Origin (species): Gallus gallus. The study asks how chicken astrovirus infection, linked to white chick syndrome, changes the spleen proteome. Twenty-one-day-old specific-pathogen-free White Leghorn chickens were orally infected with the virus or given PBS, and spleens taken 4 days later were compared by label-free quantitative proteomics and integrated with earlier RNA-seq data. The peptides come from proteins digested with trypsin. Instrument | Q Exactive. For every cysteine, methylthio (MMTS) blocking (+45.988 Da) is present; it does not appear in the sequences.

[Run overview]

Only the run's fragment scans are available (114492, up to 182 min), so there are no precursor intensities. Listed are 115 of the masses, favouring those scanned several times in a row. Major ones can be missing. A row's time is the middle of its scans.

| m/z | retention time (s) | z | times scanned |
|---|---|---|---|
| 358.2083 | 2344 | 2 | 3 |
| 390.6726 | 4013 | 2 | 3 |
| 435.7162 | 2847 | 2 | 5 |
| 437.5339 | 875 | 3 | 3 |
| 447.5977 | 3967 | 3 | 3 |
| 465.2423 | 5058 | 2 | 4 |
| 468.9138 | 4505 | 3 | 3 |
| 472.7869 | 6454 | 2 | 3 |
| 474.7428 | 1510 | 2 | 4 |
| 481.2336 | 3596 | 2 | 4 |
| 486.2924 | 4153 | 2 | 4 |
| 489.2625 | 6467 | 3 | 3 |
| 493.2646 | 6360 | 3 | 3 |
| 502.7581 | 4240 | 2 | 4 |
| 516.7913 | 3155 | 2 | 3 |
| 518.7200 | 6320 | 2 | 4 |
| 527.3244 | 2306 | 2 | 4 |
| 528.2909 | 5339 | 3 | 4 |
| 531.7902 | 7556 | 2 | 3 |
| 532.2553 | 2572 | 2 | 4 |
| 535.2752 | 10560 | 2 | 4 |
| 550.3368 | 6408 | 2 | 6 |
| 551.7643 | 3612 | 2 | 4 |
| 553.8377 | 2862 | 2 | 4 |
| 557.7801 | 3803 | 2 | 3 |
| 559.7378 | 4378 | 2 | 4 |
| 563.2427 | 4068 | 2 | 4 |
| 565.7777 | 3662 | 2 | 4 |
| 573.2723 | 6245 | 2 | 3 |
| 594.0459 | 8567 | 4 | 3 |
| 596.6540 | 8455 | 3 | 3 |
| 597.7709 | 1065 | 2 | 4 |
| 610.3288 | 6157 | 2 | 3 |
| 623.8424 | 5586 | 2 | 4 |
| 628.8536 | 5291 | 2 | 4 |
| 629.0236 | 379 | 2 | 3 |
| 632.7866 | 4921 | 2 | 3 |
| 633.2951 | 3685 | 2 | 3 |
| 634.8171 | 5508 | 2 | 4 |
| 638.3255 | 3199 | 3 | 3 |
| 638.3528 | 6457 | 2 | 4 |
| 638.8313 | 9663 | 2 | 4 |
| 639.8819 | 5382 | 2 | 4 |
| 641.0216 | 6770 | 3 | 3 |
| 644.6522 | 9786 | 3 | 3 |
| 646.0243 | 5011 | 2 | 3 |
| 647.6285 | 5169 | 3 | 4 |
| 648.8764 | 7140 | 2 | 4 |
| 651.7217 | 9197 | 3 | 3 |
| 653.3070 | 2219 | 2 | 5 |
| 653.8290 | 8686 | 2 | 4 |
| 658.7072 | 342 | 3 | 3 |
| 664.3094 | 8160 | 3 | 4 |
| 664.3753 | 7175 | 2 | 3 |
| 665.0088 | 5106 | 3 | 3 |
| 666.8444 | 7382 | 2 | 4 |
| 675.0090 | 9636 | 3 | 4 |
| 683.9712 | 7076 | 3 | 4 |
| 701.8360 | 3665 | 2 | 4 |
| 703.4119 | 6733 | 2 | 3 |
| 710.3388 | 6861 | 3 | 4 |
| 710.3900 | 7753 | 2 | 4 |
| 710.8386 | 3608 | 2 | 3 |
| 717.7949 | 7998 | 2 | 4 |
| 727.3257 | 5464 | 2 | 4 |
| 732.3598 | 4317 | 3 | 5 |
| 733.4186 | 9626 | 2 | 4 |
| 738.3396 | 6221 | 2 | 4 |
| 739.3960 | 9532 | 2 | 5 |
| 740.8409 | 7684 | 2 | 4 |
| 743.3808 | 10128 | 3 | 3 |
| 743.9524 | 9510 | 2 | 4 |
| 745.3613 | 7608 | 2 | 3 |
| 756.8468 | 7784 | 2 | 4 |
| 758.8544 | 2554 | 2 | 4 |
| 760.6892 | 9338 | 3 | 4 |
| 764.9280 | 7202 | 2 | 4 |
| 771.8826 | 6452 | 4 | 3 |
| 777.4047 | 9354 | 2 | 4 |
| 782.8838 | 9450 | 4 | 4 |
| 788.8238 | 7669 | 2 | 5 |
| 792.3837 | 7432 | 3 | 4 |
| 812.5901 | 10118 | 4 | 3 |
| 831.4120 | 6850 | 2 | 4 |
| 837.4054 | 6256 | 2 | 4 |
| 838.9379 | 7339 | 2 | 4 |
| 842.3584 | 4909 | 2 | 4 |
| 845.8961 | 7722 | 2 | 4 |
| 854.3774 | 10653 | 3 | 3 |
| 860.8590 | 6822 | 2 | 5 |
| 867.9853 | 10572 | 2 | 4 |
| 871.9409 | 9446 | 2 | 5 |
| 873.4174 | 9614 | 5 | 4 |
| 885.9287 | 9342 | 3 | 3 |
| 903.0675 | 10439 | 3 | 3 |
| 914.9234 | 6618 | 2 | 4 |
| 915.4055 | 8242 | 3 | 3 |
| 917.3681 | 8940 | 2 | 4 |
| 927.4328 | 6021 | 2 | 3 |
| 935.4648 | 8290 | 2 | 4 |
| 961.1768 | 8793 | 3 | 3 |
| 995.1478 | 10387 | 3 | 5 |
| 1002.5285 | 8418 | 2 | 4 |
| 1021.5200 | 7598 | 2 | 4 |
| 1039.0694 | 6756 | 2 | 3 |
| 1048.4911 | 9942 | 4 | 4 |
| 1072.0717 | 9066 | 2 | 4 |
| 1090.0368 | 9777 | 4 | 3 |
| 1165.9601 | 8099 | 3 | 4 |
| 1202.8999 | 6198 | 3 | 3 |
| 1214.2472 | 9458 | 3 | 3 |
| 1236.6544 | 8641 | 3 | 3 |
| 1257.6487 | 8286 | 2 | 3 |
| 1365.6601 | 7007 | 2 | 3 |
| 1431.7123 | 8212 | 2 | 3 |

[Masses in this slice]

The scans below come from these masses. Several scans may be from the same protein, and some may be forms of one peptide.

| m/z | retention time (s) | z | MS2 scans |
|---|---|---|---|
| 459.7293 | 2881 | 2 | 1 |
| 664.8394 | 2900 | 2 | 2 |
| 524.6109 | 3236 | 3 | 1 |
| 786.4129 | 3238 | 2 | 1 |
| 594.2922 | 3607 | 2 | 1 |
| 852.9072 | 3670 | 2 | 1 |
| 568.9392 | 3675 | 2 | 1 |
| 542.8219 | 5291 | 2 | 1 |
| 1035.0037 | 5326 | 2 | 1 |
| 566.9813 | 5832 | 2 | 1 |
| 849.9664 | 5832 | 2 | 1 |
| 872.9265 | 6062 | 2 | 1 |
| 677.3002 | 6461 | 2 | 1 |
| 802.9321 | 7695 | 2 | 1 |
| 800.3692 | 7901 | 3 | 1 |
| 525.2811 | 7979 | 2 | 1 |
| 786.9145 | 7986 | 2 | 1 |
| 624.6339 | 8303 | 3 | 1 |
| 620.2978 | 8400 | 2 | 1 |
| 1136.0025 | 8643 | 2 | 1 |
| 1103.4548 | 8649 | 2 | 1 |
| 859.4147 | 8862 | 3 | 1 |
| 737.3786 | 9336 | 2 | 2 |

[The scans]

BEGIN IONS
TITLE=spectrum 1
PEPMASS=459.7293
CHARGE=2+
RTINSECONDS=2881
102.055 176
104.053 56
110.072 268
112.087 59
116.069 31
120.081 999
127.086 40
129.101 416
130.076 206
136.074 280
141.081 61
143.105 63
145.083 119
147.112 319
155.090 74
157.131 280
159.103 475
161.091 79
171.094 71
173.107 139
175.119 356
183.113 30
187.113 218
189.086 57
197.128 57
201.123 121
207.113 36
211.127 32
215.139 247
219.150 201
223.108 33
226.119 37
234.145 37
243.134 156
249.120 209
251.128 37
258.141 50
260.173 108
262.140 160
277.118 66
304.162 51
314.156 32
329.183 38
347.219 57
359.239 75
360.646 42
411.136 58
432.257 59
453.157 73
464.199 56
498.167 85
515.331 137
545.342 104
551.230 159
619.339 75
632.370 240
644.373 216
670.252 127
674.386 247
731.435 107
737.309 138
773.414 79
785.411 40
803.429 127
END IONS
Ranked matches:
1. DEELKER	90%
Source protein: Aminopeptidase like 1 (NPEPL1, F1NSZ4)
Assigned peaks:
ion	m/z
y1	175.119
y5	674.386
immonium E	102.055
y6	803.429
y4	545.342
y3	432.257
immonium R-NH3	112.087
y2	304.162
y6-H2O	785.411
y5-NH3++	329.183

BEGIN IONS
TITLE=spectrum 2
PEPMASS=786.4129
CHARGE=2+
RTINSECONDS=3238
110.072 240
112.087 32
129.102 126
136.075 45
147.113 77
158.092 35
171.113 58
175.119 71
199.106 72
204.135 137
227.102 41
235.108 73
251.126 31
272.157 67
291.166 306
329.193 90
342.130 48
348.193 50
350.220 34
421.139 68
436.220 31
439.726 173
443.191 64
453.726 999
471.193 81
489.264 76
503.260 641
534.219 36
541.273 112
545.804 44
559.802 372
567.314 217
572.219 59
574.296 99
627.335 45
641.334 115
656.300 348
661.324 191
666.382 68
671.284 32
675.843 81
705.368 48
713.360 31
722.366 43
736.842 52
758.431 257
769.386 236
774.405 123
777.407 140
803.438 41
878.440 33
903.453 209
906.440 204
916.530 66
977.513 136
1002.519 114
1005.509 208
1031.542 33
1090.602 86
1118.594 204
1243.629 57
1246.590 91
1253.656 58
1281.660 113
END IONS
Ranked matches:
1. ATRPDDIHVLYSGK	99%
Source protein: Aminopeptidase like 1 (NPEPL1, F1NSZ4)
Assigned peaks:
ion	m/z
b8++	453.726
b9++	503.260
b10++	559.802
b6	656.300
y3	291.166
immonium H	110.072
b7	769.386
y5	567.314
b9	1005.509
b10	1118.594
b8	906.440
precursor-H2O++	777.407
y2	204.135
a9	977.513
y1-H2O	129.102
b11++	641.334
b11	1281.660
b5	541.273
b3	329.193
a10	1090.602
b12-H2O++	675.843
y1	147.113
y6	666.382
y8	916.530
y11	1243.629
immonium Y	136.075
y7	803.438
internal IHV	350.220
immonium R-NH3	112.087
b13++	713.360
y4-H2O	436.220

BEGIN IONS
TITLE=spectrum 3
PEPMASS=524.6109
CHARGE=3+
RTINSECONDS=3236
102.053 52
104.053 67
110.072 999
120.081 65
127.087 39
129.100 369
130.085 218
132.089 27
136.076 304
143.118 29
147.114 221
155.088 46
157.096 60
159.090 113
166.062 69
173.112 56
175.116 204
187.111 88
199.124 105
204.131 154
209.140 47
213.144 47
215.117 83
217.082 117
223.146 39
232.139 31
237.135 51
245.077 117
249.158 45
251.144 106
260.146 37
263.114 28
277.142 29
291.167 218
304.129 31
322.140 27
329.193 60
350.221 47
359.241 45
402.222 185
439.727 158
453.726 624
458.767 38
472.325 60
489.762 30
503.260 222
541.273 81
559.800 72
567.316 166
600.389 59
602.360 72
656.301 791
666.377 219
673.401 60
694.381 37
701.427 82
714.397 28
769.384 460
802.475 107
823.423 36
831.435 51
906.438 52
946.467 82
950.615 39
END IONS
The same neutral mass as scan 2, at another charge and at about the same time. Shared peaks include that scan's b8++, b9++, b10++, y1, y2, y3, y5 and y6.
Ranked matches:
1. ATRPDDIHVLYSGK	99%
Source protein: Aminopeptidase like 1 (NPEPL1, F1NSZ4)
Assigned peaks:
ion	m/z
immonium H	110.072
b6	656.301
b8++	453.726
b7	769.384
immonium Y	136.076
b9++	503.260
y1	147.114
y6	666.377
y1-NH3	130.085
y3	291.167
y7++	402.222
y5	567.316
y2	204.131
y2-NH3	187.111
b5	541.273
b10++	559.800
b3	329.193
b8	906.438
internal HV	237.135
internal HV-CO	209.140
internal IHV	350.221
y8++	458.767

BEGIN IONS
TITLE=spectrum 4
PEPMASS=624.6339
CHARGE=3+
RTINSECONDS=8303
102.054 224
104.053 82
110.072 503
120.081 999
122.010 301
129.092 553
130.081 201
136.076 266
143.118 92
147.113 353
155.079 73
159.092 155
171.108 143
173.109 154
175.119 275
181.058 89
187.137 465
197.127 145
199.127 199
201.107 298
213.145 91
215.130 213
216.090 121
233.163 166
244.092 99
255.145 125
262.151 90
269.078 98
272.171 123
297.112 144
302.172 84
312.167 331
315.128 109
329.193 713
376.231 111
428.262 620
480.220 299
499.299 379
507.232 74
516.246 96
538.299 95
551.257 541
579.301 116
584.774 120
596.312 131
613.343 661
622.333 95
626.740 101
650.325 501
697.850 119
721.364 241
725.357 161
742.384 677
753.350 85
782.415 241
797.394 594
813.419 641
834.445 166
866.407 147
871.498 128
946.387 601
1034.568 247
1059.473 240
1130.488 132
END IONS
Ranked matches:
1. DNLHAVFCLAENAVGPR	99%
Source protein: Aminopeptidase like 1 (NPEPL1, F1NSZ4)
Assigned peaks:
ion	m/z
immonium F	120.081
y3	329.193
y7	742.384
y6	613.343
y8	813.419
y4	428.262
b8	946.387
b7	797.394
b5	551.257
immonium H	110.072
b6	650.325
y5	499.299
y3-NH3	312.167
b4	480.220
y1	175.119
b9	1059.473
immonium E	102.054
y7-NH3	725.357
y6-NH3	596.312
y2-NH3	255.145
y2	272.171
internal AEN	315.128
internal EN	244.092
a6	622.333
internal GP	155.079
Apparently also in the isolation window: TLSLLTLMSNR, charge 2, m/z 624.85; its peaks: b3 302.172, y4 507.232, y6 721.364, y7 834.445, y9 1034.568

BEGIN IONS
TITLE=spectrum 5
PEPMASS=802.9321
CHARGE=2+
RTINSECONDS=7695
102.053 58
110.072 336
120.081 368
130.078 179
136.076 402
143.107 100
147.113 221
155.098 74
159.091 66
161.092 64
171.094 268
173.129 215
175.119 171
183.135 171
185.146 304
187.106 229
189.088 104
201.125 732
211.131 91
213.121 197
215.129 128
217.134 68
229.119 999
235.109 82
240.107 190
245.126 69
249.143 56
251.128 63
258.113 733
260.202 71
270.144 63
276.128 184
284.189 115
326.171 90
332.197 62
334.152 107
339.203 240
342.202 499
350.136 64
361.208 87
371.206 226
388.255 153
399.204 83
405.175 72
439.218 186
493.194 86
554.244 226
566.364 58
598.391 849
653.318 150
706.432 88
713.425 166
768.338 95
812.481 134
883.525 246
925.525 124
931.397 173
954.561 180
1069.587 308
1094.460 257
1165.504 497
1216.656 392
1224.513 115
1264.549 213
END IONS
Ranked matches:
1. TSSIFDAAVDPIQLK	99%
Source protein: ATP-dependent zinc metalloprotease YME1L1 (YME1L1, Q5ZIG8)
Assigned peaks:
ion	m/z
y5	598.391
y11	1216.656
immonium F	120.081
y10	1069.587
y8	883.525
internal PIQ	339.203
y1	147.113
y9	954.561
y6	713.425
y3	388.255
y7	812.481
b2	189.088
internal DPI	326.171
internal FDAA	405.175
a2	161.092

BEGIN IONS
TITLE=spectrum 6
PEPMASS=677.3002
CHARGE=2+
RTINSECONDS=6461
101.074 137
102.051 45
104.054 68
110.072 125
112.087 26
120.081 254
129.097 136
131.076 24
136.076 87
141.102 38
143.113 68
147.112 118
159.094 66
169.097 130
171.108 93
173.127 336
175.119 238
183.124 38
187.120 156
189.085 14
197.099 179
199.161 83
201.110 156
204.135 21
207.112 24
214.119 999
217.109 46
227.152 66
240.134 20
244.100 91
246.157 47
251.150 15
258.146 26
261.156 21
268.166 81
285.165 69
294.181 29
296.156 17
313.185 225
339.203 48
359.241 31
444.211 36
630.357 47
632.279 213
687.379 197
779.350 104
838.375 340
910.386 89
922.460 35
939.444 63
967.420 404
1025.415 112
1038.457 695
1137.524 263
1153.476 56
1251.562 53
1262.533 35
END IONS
Ranked matches:
1. SIQDMFPNMDR	99%
Source protein: Toll-interacting protein (TOLLIP, Q5ZK05)
Assigned peaks:
ion	m/z
a2	173.127
immonium F	120.081
y1	175.119
y5	632.279
y8	1025.415
y6	779.350
y7	910.386
immonium M	104.054
y9	1153.476
b4	444.211
immonium R-NH3	112.087

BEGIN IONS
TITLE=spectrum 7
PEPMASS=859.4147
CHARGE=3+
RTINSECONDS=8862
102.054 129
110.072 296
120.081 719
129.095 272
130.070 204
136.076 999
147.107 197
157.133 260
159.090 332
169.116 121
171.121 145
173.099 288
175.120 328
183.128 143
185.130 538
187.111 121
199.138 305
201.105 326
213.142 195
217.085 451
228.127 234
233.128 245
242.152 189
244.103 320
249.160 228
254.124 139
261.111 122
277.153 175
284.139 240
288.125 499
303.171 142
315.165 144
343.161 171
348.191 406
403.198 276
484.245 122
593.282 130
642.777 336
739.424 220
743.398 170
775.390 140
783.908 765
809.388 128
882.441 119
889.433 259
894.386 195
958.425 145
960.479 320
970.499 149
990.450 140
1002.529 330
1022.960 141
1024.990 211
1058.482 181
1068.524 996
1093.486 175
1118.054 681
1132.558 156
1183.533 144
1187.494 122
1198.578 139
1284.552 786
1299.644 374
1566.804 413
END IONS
Ranked matches:
1. AIYLAEEACPGITDNMVSHLVQR	90%
Source protein: Serine/threonine-protein kinase 24 (STK24, A0A8V0XQS0)
Assigned peaks:
ion	m/z
immonium Y	136.076
y14++	783.908
b2	185.130
y14	1566.804
b3	348.191
y11	1299.644
y1	175.120
immonium H	110.072
a2	157.133
y6	739.424
y19++	1058.482
y18++	1022.960
y14-NH3++	775.390
y10	1198.578
immonium E	102.054

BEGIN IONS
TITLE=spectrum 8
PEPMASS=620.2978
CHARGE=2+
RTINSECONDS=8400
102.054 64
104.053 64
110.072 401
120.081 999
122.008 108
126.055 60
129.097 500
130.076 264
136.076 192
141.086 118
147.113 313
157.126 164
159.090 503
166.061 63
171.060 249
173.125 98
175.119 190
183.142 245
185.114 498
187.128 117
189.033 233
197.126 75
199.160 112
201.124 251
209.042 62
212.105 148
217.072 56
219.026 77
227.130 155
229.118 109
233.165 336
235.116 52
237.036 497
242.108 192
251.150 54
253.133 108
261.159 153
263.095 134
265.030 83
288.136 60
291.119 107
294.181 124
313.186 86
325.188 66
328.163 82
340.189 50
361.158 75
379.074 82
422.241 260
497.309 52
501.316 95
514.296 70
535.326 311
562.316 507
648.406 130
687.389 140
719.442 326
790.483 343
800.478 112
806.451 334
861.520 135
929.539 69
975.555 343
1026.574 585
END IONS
Ranked matches:
1. DCGGAAAILGAFK	99%
Source protein: Aminopeptidase like 1 (NPEPL1, F1NSZ4)
Assigned peaks:
ion	m/z
immonium F	120.081
a2	237.036
y11	975.555
y8	790.483
y7	719.442
y1	147.113
y5	535.326
y4	422.241
y9	861.520
y6	648.406
y2	294.181
b2	265.030
b4	379.074

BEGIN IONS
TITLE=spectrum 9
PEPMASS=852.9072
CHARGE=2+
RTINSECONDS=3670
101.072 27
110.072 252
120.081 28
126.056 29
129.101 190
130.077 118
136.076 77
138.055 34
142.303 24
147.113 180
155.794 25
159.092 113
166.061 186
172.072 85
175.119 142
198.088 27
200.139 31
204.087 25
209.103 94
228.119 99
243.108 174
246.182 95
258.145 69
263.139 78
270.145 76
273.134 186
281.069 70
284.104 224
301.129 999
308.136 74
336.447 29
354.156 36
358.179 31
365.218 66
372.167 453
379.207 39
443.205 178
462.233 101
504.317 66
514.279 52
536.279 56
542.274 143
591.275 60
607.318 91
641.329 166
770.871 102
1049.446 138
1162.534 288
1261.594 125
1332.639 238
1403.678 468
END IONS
Ranked matches:
1. YHAAVLTNNEEWEK with an M+1 precursor	99%
Source protein: Aminopeptidase like 1 (NPEPL1, F1NSZ4)
Assigned peaks:
ion	m/z
b2	301.129
y12	1403.678
b3	372.167
y9	1162.534
immonium H	110.072
y11	1332.639
y1-H2O	129.101
a2	273.134
y1	147.113
b4	443.205
b5	542.274
y8	1049.446
y10	1261.594
immonium W	159.092
y13++	770.871
y3	462.233
internal HA	209.103
immonium Y	136.076
y2-H2O	258.145
y4	591.275
a5	514.279
internal HAAV	379.207
b3-H2O	354.156

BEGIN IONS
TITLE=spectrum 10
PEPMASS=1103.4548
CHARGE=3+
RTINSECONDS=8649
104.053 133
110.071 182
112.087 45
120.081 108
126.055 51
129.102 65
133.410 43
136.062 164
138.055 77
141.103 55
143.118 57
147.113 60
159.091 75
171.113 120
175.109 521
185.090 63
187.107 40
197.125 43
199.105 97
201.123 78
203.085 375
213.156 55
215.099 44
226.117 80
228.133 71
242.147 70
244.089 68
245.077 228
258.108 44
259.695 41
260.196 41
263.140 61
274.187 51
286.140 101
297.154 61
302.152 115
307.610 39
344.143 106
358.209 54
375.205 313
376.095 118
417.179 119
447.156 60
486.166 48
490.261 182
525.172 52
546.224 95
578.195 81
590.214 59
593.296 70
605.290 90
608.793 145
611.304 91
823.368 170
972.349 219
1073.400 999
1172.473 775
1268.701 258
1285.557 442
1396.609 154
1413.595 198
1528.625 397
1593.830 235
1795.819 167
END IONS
Ranked matches: unassigned
Some peaks fit a peptide that may have been co-isolated: MAVDEMDQLVTCSMDDTVR, charge 2, m/z 1102.95; its peaks: b2 203.085, y2 274.187, b3 302.152, b4 417.179, y4 490.261, b5 546.224, y5 605.290, y9 1073.400, y10 1172.473, y11 1285.557

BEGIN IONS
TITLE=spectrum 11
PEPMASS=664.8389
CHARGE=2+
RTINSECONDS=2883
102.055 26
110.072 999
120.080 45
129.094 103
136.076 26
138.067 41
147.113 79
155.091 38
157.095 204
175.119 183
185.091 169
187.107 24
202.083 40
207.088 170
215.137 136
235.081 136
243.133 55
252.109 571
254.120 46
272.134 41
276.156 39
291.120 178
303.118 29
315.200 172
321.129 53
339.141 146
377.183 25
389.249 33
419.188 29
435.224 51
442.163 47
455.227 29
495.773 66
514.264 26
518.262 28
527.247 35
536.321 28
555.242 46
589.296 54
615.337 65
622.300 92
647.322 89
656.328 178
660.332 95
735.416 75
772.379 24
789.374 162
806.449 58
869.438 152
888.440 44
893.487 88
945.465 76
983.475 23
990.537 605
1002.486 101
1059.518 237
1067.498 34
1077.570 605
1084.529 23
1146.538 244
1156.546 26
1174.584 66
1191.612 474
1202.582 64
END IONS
Ranked matches:
1. HNSPSAAQFITR	99%
Source protein: Aminopeptidase like 1 (NPEPL1, F1NSZ4)
Assigned peaks:
ion	m/z
immonium H	110.072
y10	1077.570
y9	990.537
b2	252.109
y11	1191.612
y1	175.119
precursor-NH3++	656.328
b3	339.141
b2-NH3	235.081
y8	893.487
y6	735.416
y9++	495.773
y11-NH3	1174.584
y7	806.449
b3-H2O	321.129
immonium F	120.080
internal NS	202.083
y3	389.249
internal PSAAQ	455.227
y4	536.321
Apparently also in the isolation window: SPSGGGVEAAVEDR, charge 2, m/z 665.82; its peaks: b2 185.091, y3 419.188, y5 589.296, y6 660.332, y7 789.374, y8 888.440, y9 945.465, y10 1002.486, y12 1146.538

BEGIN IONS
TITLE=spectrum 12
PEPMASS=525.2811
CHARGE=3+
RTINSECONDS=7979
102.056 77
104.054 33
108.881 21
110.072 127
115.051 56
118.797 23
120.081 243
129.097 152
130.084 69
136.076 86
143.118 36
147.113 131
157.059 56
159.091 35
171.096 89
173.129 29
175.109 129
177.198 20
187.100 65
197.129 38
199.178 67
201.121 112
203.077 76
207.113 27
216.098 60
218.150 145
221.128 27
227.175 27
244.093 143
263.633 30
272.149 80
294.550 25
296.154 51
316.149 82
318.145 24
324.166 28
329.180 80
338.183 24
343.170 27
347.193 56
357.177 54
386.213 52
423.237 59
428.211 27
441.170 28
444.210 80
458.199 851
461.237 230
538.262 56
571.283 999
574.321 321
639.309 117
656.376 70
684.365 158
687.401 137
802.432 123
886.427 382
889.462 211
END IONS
Ranked matches:
1. ARDDLISDLLNEAK with an M+1 precursor	99%
Source protein: ATPase H+ transporting V1 subunit E1 (ATP6V1E1, A0A8V0YM17)
Assigned peaks:
ion	m/z
b5	571.283
b4	458.199
b8	886.427
y5	574.321
y4	461.237
y8	889.462
b6	684.365
y2	218.150
internal NE	244.093
y6	687.401
y1	147.113
y7	802.432
y2-NH3	201.121
internal ISD	316.149
y4-NH3	444.210
y3-H2O	329.180
immonium E	102.056
a6	656.376
y1-NH3	130.084
internal NE-CO	216.098
y3	347.193
internal LNE	357.177
b4-NH3	441.170
internal LNEA	428.211
internal LI	227.175
b3	343.170

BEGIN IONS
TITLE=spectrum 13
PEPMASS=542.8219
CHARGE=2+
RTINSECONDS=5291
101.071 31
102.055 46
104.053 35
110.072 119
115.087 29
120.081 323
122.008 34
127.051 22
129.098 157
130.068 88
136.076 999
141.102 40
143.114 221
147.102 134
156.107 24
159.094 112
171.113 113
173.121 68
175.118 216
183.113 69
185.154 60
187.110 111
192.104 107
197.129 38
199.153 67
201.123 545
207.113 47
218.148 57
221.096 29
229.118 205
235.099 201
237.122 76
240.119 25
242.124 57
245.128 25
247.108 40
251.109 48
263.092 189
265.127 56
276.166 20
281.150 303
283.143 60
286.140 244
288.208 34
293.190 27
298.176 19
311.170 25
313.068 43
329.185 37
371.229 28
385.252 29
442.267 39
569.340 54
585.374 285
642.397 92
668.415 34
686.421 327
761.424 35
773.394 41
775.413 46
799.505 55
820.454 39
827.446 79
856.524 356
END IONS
Ranked matches:
1. DLGITPTVIR	99%
Source protein: Aminopeptidase like 1 (NPEPL1, F1NSZ4)
Assigned peaks:
ion	m/z
a2	201.123
y8	856.524
y6	686.421
y5	585.374
b3	286.140
y1	175.118
b2	229.118
y7	799.505
y6-H2O	668.415
y5++	293.190
internal PTV	298.176

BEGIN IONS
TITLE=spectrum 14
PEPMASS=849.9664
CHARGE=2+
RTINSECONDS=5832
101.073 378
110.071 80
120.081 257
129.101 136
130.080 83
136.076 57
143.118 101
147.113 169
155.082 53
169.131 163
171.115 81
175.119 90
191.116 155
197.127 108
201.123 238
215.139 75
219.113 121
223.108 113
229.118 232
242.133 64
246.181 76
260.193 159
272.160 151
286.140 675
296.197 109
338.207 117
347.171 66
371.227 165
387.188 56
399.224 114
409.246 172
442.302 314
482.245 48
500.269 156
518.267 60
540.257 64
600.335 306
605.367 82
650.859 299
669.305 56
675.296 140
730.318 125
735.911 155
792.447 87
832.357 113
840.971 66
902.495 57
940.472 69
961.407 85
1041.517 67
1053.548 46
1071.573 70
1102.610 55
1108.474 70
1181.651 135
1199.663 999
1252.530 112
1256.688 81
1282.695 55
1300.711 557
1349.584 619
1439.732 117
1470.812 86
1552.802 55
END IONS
Against scan 13, the neutral mass is about 614.29 Da heavier. Recurring here: scan 13's b2 and b3. Shifted by that mass, divided by the ion's charge: that scan's y5 to 1199.663 (y10 here), y5++ to 600.335 (y10++ here), y6 to 1300.711 (y11 here), y8 to 1470.812 (y13 here).
Ranked matches:
1. DLGITPTVIRDEELK	99%
Source protein: Aminopeptidase like 1 (NPEPL1, F1NSZ4)
Assigned peaks:
ion	m/z
y10	1199.663
b3	286.140
y11	1300.711
y10++	600.335
y11++	650.859
a2	201.123
b2	229.118
y1	147.113
y3-H2O	371.227
b5	500.269
y13++	735.911
internal GIT	272.160
y1-H2O	129.101
b11	1181.651
b13	1439.732
b4	399.224
internal IT-H2O	197.127
y14++	792.447
y13	1470.812
internal IT	215.139
y7	902.495
y9	1102.610
y11-H2O	1282.695
Apparently also in the isolation window: FAQPGSFEYEYAMR, charge 2, m/z 848.38; its peaks: y1 175.119, b2 219.113, b3 347.171, y4 540.257, y5 669.305, y7 961.407, y8 1108.474, y10 1252.530, y11 1349.584

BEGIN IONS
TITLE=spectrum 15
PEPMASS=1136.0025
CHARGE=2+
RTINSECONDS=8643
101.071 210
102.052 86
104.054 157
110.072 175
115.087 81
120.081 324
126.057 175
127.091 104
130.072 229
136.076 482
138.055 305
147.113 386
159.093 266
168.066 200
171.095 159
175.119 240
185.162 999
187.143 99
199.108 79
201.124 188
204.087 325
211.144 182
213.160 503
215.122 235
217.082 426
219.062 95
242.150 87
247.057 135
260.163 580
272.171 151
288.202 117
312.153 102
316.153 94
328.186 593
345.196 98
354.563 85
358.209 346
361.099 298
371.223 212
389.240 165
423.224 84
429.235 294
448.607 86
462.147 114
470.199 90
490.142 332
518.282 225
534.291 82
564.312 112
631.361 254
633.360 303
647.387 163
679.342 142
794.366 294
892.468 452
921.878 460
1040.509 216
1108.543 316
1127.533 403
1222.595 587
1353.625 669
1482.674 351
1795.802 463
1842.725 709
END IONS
Ranked matches:
1. IVDTPCNEMNTDNFLEEIK	99%
Source protein: Aminopeptidase like 1 (NPEPL1, F1NSZ4)
Assigned peaks:
ion	m/z
a2	185.162
y11	1353.625
b3	328.186
y10	1222.595
b2	213.160
y15++	921.878
y7	892.468
internal DT	217.082
y1	147.113
y12	1482.674
internal PCNE	490.142
immonium F	120.081
y9	1108.543
internal PCN	361.099
b4	429.235
y5	631.361
y4	518.282
y3-H2O	371.223
y3	389.240
immonium M	104.054
internal PC	247.057
internal TPCN	462.147
internal PC-CO	219.062
internal VDT	316.153
internal TP	199.108

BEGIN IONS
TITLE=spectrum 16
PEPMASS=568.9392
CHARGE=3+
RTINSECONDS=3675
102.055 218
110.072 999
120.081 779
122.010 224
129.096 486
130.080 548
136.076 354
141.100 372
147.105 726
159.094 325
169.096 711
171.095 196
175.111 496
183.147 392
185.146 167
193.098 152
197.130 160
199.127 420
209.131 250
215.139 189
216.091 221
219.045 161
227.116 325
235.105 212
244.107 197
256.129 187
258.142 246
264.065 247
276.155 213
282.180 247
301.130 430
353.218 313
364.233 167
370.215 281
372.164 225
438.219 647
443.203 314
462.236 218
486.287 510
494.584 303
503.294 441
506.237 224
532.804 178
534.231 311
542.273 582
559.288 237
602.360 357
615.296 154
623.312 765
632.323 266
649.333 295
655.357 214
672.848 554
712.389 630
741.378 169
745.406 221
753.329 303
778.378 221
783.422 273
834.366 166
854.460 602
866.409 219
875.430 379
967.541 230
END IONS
Ranked matches:
1. YHAAVLTNNEEWEK with an M+1 precursor	95%
Source protein: Aminopeptidase like 1 (NPEPL1, F1NSZ4)
Assigned peaks:
ion	m/z
immonium H	110.072
b5	542.273
b2	301.130
immonium Y	136.076
immonium W	159.094
b4	443.203
y2-H2O	258.142
b3	372.164
immonium E	102.055
y3	462.236
b6	655.357
y2	276.155
y6	834.366

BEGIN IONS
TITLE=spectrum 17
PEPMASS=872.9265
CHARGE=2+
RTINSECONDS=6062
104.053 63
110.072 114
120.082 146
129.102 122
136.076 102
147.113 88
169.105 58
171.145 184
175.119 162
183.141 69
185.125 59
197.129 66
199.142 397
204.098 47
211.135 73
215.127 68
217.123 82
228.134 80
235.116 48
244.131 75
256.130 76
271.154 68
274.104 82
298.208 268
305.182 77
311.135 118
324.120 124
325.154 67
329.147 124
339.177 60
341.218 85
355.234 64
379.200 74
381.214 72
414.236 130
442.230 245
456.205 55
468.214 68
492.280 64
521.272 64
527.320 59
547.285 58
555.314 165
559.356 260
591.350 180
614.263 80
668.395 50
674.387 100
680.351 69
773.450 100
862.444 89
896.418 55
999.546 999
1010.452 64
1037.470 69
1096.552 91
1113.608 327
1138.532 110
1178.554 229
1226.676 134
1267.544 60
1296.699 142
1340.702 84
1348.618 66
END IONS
Ranked matches:
1. ESGMNLNPEVDGTLIR	99%
Source protein: Ribosome-recycling factor, mitochondrial (MRRF, A0A8V1AG41)
Assigned peaks:
ion	m/z
y9	999.546
y10	1113.608
y5	559.356
y1	175.119
y11	1226.676
y6	674.387
y7	773.450
y10-NH3	1096.552
y12	1340.702
b3	274.104
b6-H2O	614.263
immonium M	104.053

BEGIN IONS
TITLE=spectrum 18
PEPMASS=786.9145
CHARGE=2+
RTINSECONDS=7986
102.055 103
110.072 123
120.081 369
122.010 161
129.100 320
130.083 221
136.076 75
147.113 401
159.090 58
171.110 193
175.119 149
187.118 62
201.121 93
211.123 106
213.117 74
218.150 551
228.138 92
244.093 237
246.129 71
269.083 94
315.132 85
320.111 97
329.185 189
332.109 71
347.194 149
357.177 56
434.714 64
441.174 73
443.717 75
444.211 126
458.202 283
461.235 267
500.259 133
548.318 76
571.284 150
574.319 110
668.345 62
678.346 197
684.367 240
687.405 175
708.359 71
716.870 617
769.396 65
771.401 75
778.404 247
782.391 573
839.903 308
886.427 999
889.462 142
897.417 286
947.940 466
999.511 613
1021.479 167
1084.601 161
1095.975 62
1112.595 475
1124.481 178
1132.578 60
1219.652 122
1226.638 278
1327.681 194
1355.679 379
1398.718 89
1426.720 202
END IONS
Ranked matches:
1. ARDDLISDLLNEAK	99%
Source protein: ATPase H+ transporting V1 subunit E1 (ATP6V1E1, A0A8V0YM17)
Assigned peaks:
ion	m/z
b8	886.427
b9	999.511
y2	218.150
b10	1112.595
y1	147.113
b12	1355.679
b4	458.202
b11	1226.638
y4	461.235
precursor-NH3++	778.404
b6	684.367
internal NE	244.093
b13	1426.720
b12++	678.346
y12-H2O	1327.681
y3-H2O	329.185
y6	687.405
a10	1084.601
b5	571.284
y3	347.194
y8	889.462
b9++	500.259
y4-NH3	444.211
y5	574.319
immonium E	102.055
y2-NH3	201.121
a13	1398.718
internal NEA	315.132
b7	771.401
b8++	443.717
b4-NH3	441.174
b8-H2O++	434.714
internal LNE	357.177

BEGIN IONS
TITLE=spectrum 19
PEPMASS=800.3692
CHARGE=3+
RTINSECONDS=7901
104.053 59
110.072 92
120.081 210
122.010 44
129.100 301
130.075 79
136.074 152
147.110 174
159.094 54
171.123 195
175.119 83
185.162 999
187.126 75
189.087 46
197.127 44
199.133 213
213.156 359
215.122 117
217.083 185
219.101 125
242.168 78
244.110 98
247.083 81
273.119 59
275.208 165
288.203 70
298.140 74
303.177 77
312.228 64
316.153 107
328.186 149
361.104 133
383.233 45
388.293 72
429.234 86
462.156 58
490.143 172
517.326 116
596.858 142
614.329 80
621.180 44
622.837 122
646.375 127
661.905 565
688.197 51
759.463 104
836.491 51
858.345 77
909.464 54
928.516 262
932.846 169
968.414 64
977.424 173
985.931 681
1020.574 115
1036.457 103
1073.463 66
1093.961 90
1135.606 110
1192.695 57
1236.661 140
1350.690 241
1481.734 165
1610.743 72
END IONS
Relative to scan 15, the neutral mass is about 128.10 Da heavier. Recurring here: scan 15's b2, b3, b4 and y1. Moved by the same mass: that scan's y3 to 517.326 (y4 here), y4 to 646.375 (y5 here), y5 to 759.463 (y6 here), y7 to 1020.574 (y8 here), y9 to 1236.661 (y10 here).
Ranked matches:
1. IVDTPCNEMNTDNFLEEIKK	99%
Source protein: Aminopeptidase like 1 (NPEPL1, F1NSZ4)
Assigned peaks:
ion	m/z
a2	185.162
y16++	985.931
b2	213.156
y11	1350.690
immonium F	120.081
internal DT	217.083
y1	147.110
y16-NH3++	977.424
internal PCNE	490.143
y2	275.208
y12	1481.734
b3	328.186
y10	1236.661
y5	646.375
y4	517.326
y8	1020.574
y9	1135.606
internal VDT	316.153
y6	759.463
y17++	1036.457
y18++	1093.961
b4	429.234
internal VDT-H2O	298.140
y3	388.293
y13	1610.743
immonium M	104.053
internal DT-CO	189.087
internal PCNEM	621.180

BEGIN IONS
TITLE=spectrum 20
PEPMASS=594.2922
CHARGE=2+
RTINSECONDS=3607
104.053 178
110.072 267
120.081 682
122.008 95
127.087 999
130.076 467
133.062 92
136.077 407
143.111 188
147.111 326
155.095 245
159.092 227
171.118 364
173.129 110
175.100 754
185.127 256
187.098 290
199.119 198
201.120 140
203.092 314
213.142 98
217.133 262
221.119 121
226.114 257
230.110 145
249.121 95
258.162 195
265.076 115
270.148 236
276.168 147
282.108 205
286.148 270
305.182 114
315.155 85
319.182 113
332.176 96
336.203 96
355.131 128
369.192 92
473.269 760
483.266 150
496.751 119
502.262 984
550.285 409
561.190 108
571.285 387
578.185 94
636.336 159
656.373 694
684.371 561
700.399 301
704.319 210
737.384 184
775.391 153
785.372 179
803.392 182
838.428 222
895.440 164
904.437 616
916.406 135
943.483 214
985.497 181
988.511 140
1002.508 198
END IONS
Ranked matches:
1. LGVMTYTDTGK with an M+2 precursor	25%
Source protein: ATP-dependent zinc metalloprotease YME1L1 (YME1L1, Q5ZIG8), if the peptide is right
Assigned peaks:
ion	m/z
b5	502.262
immonium Y	136.077
y1	147.111
y7	785.372
immonium M	104.053
y8	916.406
y3	305.182

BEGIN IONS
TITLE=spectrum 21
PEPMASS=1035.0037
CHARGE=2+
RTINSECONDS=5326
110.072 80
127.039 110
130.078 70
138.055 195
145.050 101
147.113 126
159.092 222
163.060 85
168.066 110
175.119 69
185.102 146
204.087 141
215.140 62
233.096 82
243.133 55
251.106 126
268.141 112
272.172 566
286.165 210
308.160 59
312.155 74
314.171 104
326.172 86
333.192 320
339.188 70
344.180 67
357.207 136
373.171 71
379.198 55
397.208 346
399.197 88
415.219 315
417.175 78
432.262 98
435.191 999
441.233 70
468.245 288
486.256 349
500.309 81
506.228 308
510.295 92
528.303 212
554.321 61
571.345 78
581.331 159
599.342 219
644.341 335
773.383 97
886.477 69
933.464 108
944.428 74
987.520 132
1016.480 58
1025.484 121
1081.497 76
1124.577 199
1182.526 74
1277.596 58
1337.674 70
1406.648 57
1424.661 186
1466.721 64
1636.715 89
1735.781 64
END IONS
Ranked matches:
1. SDLGTQENVHTLEPDVWK with an M+1 precursor	99%
Source protein: Phosphatidylinositol transfer protein alpha isoform (PITPNA, A0A8V1ACC5)
Assigned peaks:
ion	m/z
y5	644.341
y2	333.192
immonium W	159.092
y9	1124.577
b13	1424.661
y8	987.520
y1	147.113
precursor-H2O++	1025.484
y16++	933.464
y3	432.262
y6	773.383
b15	1636.715
internal TLE-H2O	326.172
immonium H	110.072
b10	1081.497
b9	944.428
internal PDV	312.155
b11	1182.526
b4	373.171
internal TLEP	441.233
y11	1337.674
y7	886.477
internal TLE	344.180
y12	1466.721
b16	1735.781
b12-H2O	1277.596
b13-H2O	1406.648

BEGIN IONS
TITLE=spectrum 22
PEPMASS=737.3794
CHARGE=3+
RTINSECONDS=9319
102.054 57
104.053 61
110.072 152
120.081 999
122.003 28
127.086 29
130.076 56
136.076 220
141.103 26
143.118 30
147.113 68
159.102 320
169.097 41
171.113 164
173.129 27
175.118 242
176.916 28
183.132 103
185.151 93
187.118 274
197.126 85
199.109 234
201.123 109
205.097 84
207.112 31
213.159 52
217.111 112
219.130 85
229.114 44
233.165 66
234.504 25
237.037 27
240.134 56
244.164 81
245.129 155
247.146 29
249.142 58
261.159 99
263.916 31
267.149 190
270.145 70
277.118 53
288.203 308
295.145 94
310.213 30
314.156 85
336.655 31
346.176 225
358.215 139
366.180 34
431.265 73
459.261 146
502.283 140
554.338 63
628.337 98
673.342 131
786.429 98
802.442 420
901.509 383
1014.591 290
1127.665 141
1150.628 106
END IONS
Ranked matches: none found

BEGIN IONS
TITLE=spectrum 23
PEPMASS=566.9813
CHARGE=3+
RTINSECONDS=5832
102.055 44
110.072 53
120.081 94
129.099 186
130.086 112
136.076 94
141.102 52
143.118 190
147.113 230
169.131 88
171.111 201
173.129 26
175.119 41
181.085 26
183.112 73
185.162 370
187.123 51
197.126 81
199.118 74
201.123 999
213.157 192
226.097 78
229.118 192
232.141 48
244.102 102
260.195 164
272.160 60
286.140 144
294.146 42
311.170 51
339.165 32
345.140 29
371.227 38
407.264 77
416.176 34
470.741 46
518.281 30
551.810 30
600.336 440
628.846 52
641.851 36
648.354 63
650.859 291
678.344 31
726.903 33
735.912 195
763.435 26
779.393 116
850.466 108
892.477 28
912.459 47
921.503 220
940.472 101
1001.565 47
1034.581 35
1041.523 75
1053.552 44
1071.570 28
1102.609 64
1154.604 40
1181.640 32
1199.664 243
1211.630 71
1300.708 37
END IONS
The same neutral mass as scan 14, in a different charge state and at about the same time. Shared peaks include scan 14's b3, y1, y9, y10, y10++, y11, y11++ and y13++.
Ranked matches:
1. DLGITPTVIRDEELK	99%
Source protein: Aminopeptidase like 1 (NPEPL1, F1NSZ4)
Assigned peaks:
ion	m/z
a2	201.123
y10++	600.336
y11++	650.859
y10	1199.664
y1	147.113
y13++	735.912
b2	229.118
y2	260.195
b3	286.140
y1-NH3	130.086
y9	1102.609
internal GIT	272.160
y8	1001.565
immonium E	102.055
y3-H2O	371.227
y11	1300.708
y11-H2O++	641.851
y13-H2O++	726.903
y4	518.281
y9++	551.810

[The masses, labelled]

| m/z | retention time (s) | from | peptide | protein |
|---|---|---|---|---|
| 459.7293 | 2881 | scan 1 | DEELKER | NPEPL1 |
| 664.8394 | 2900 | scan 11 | HNSPSAAQFITR | NPEPL1 |
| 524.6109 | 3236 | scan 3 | ATRPDDIHVLYSGK | NPEPL1 |
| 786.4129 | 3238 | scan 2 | ATRPDDIHVLYSGK | NPEPL1 |
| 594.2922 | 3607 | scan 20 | LGVMTYTDTGK with an M+2 precursor (only a guess) | YME1L1, if the peptide is right |
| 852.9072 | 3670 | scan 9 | YHAAVLTNNEEWEK with an M+1 precursor | NPEPL1 |
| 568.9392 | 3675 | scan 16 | YHAAVLTNNEEWEK with an M+1 precursor | NPEPL1 |
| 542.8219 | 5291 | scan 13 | DLGITPTVIR | NPEPL1 |
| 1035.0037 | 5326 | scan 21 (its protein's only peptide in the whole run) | SDLGTQENVHTLEPDVWK with an M+1 precursor | PITPNA (rests on one peptide) |
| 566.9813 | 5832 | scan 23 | DLGITPTVIRDEELK | NPEPL1 |
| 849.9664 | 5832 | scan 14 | DLGITPTVIRDEELK | NPEPL1 |
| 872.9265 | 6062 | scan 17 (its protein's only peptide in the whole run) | ESGMNLNPEVDGTLIR | MRRF (rests on one peptide) |
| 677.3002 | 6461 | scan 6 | SIQDMFPNMDR | TOLLIP |
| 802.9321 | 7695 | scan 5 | TSSIFDAAVDPIQLK | YME1L1 |
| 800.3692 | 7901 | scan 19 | IVDTPCNEMNTDNFLEEIKK | NPEPL1 |
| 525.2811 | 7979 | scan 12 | ARDDLISDLLNEAK with an M+1 precursor | ATP6V1E1 |
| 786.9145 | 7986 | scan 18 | ARDDLISDLLNEAK | ATP6V1E1 |
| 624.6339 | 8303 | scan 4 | DNLHAVFCLAENAVGPR | NPEPL1 |
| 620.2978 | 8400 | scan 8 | DCGGAAAILGAFK | NPEPL1 |
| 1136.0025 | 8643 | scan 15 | IVDTPCNEMNTDNFLEEIK | NPEPL1 |
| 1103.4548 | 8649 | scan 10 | no label | - |
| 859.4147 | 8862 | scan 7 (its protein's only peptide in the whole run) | AIYLAEEACPGITDNMVSHLVQR | STK24 (rests on one peptide) |
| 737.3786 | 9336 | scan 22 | no label | - |

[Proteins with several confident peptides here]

- Scans 1, 2, 3, 4, 8, 9, 11, 13, 14, 15, 16, 19 and 23: 10 peptides of Aminopeptidase like 1 (NPEPL1, F1NSZ4). These scans cover residues 86-97, 184-203, 207-223, 283-295, 304-334 and 382-395 of its 523 residues.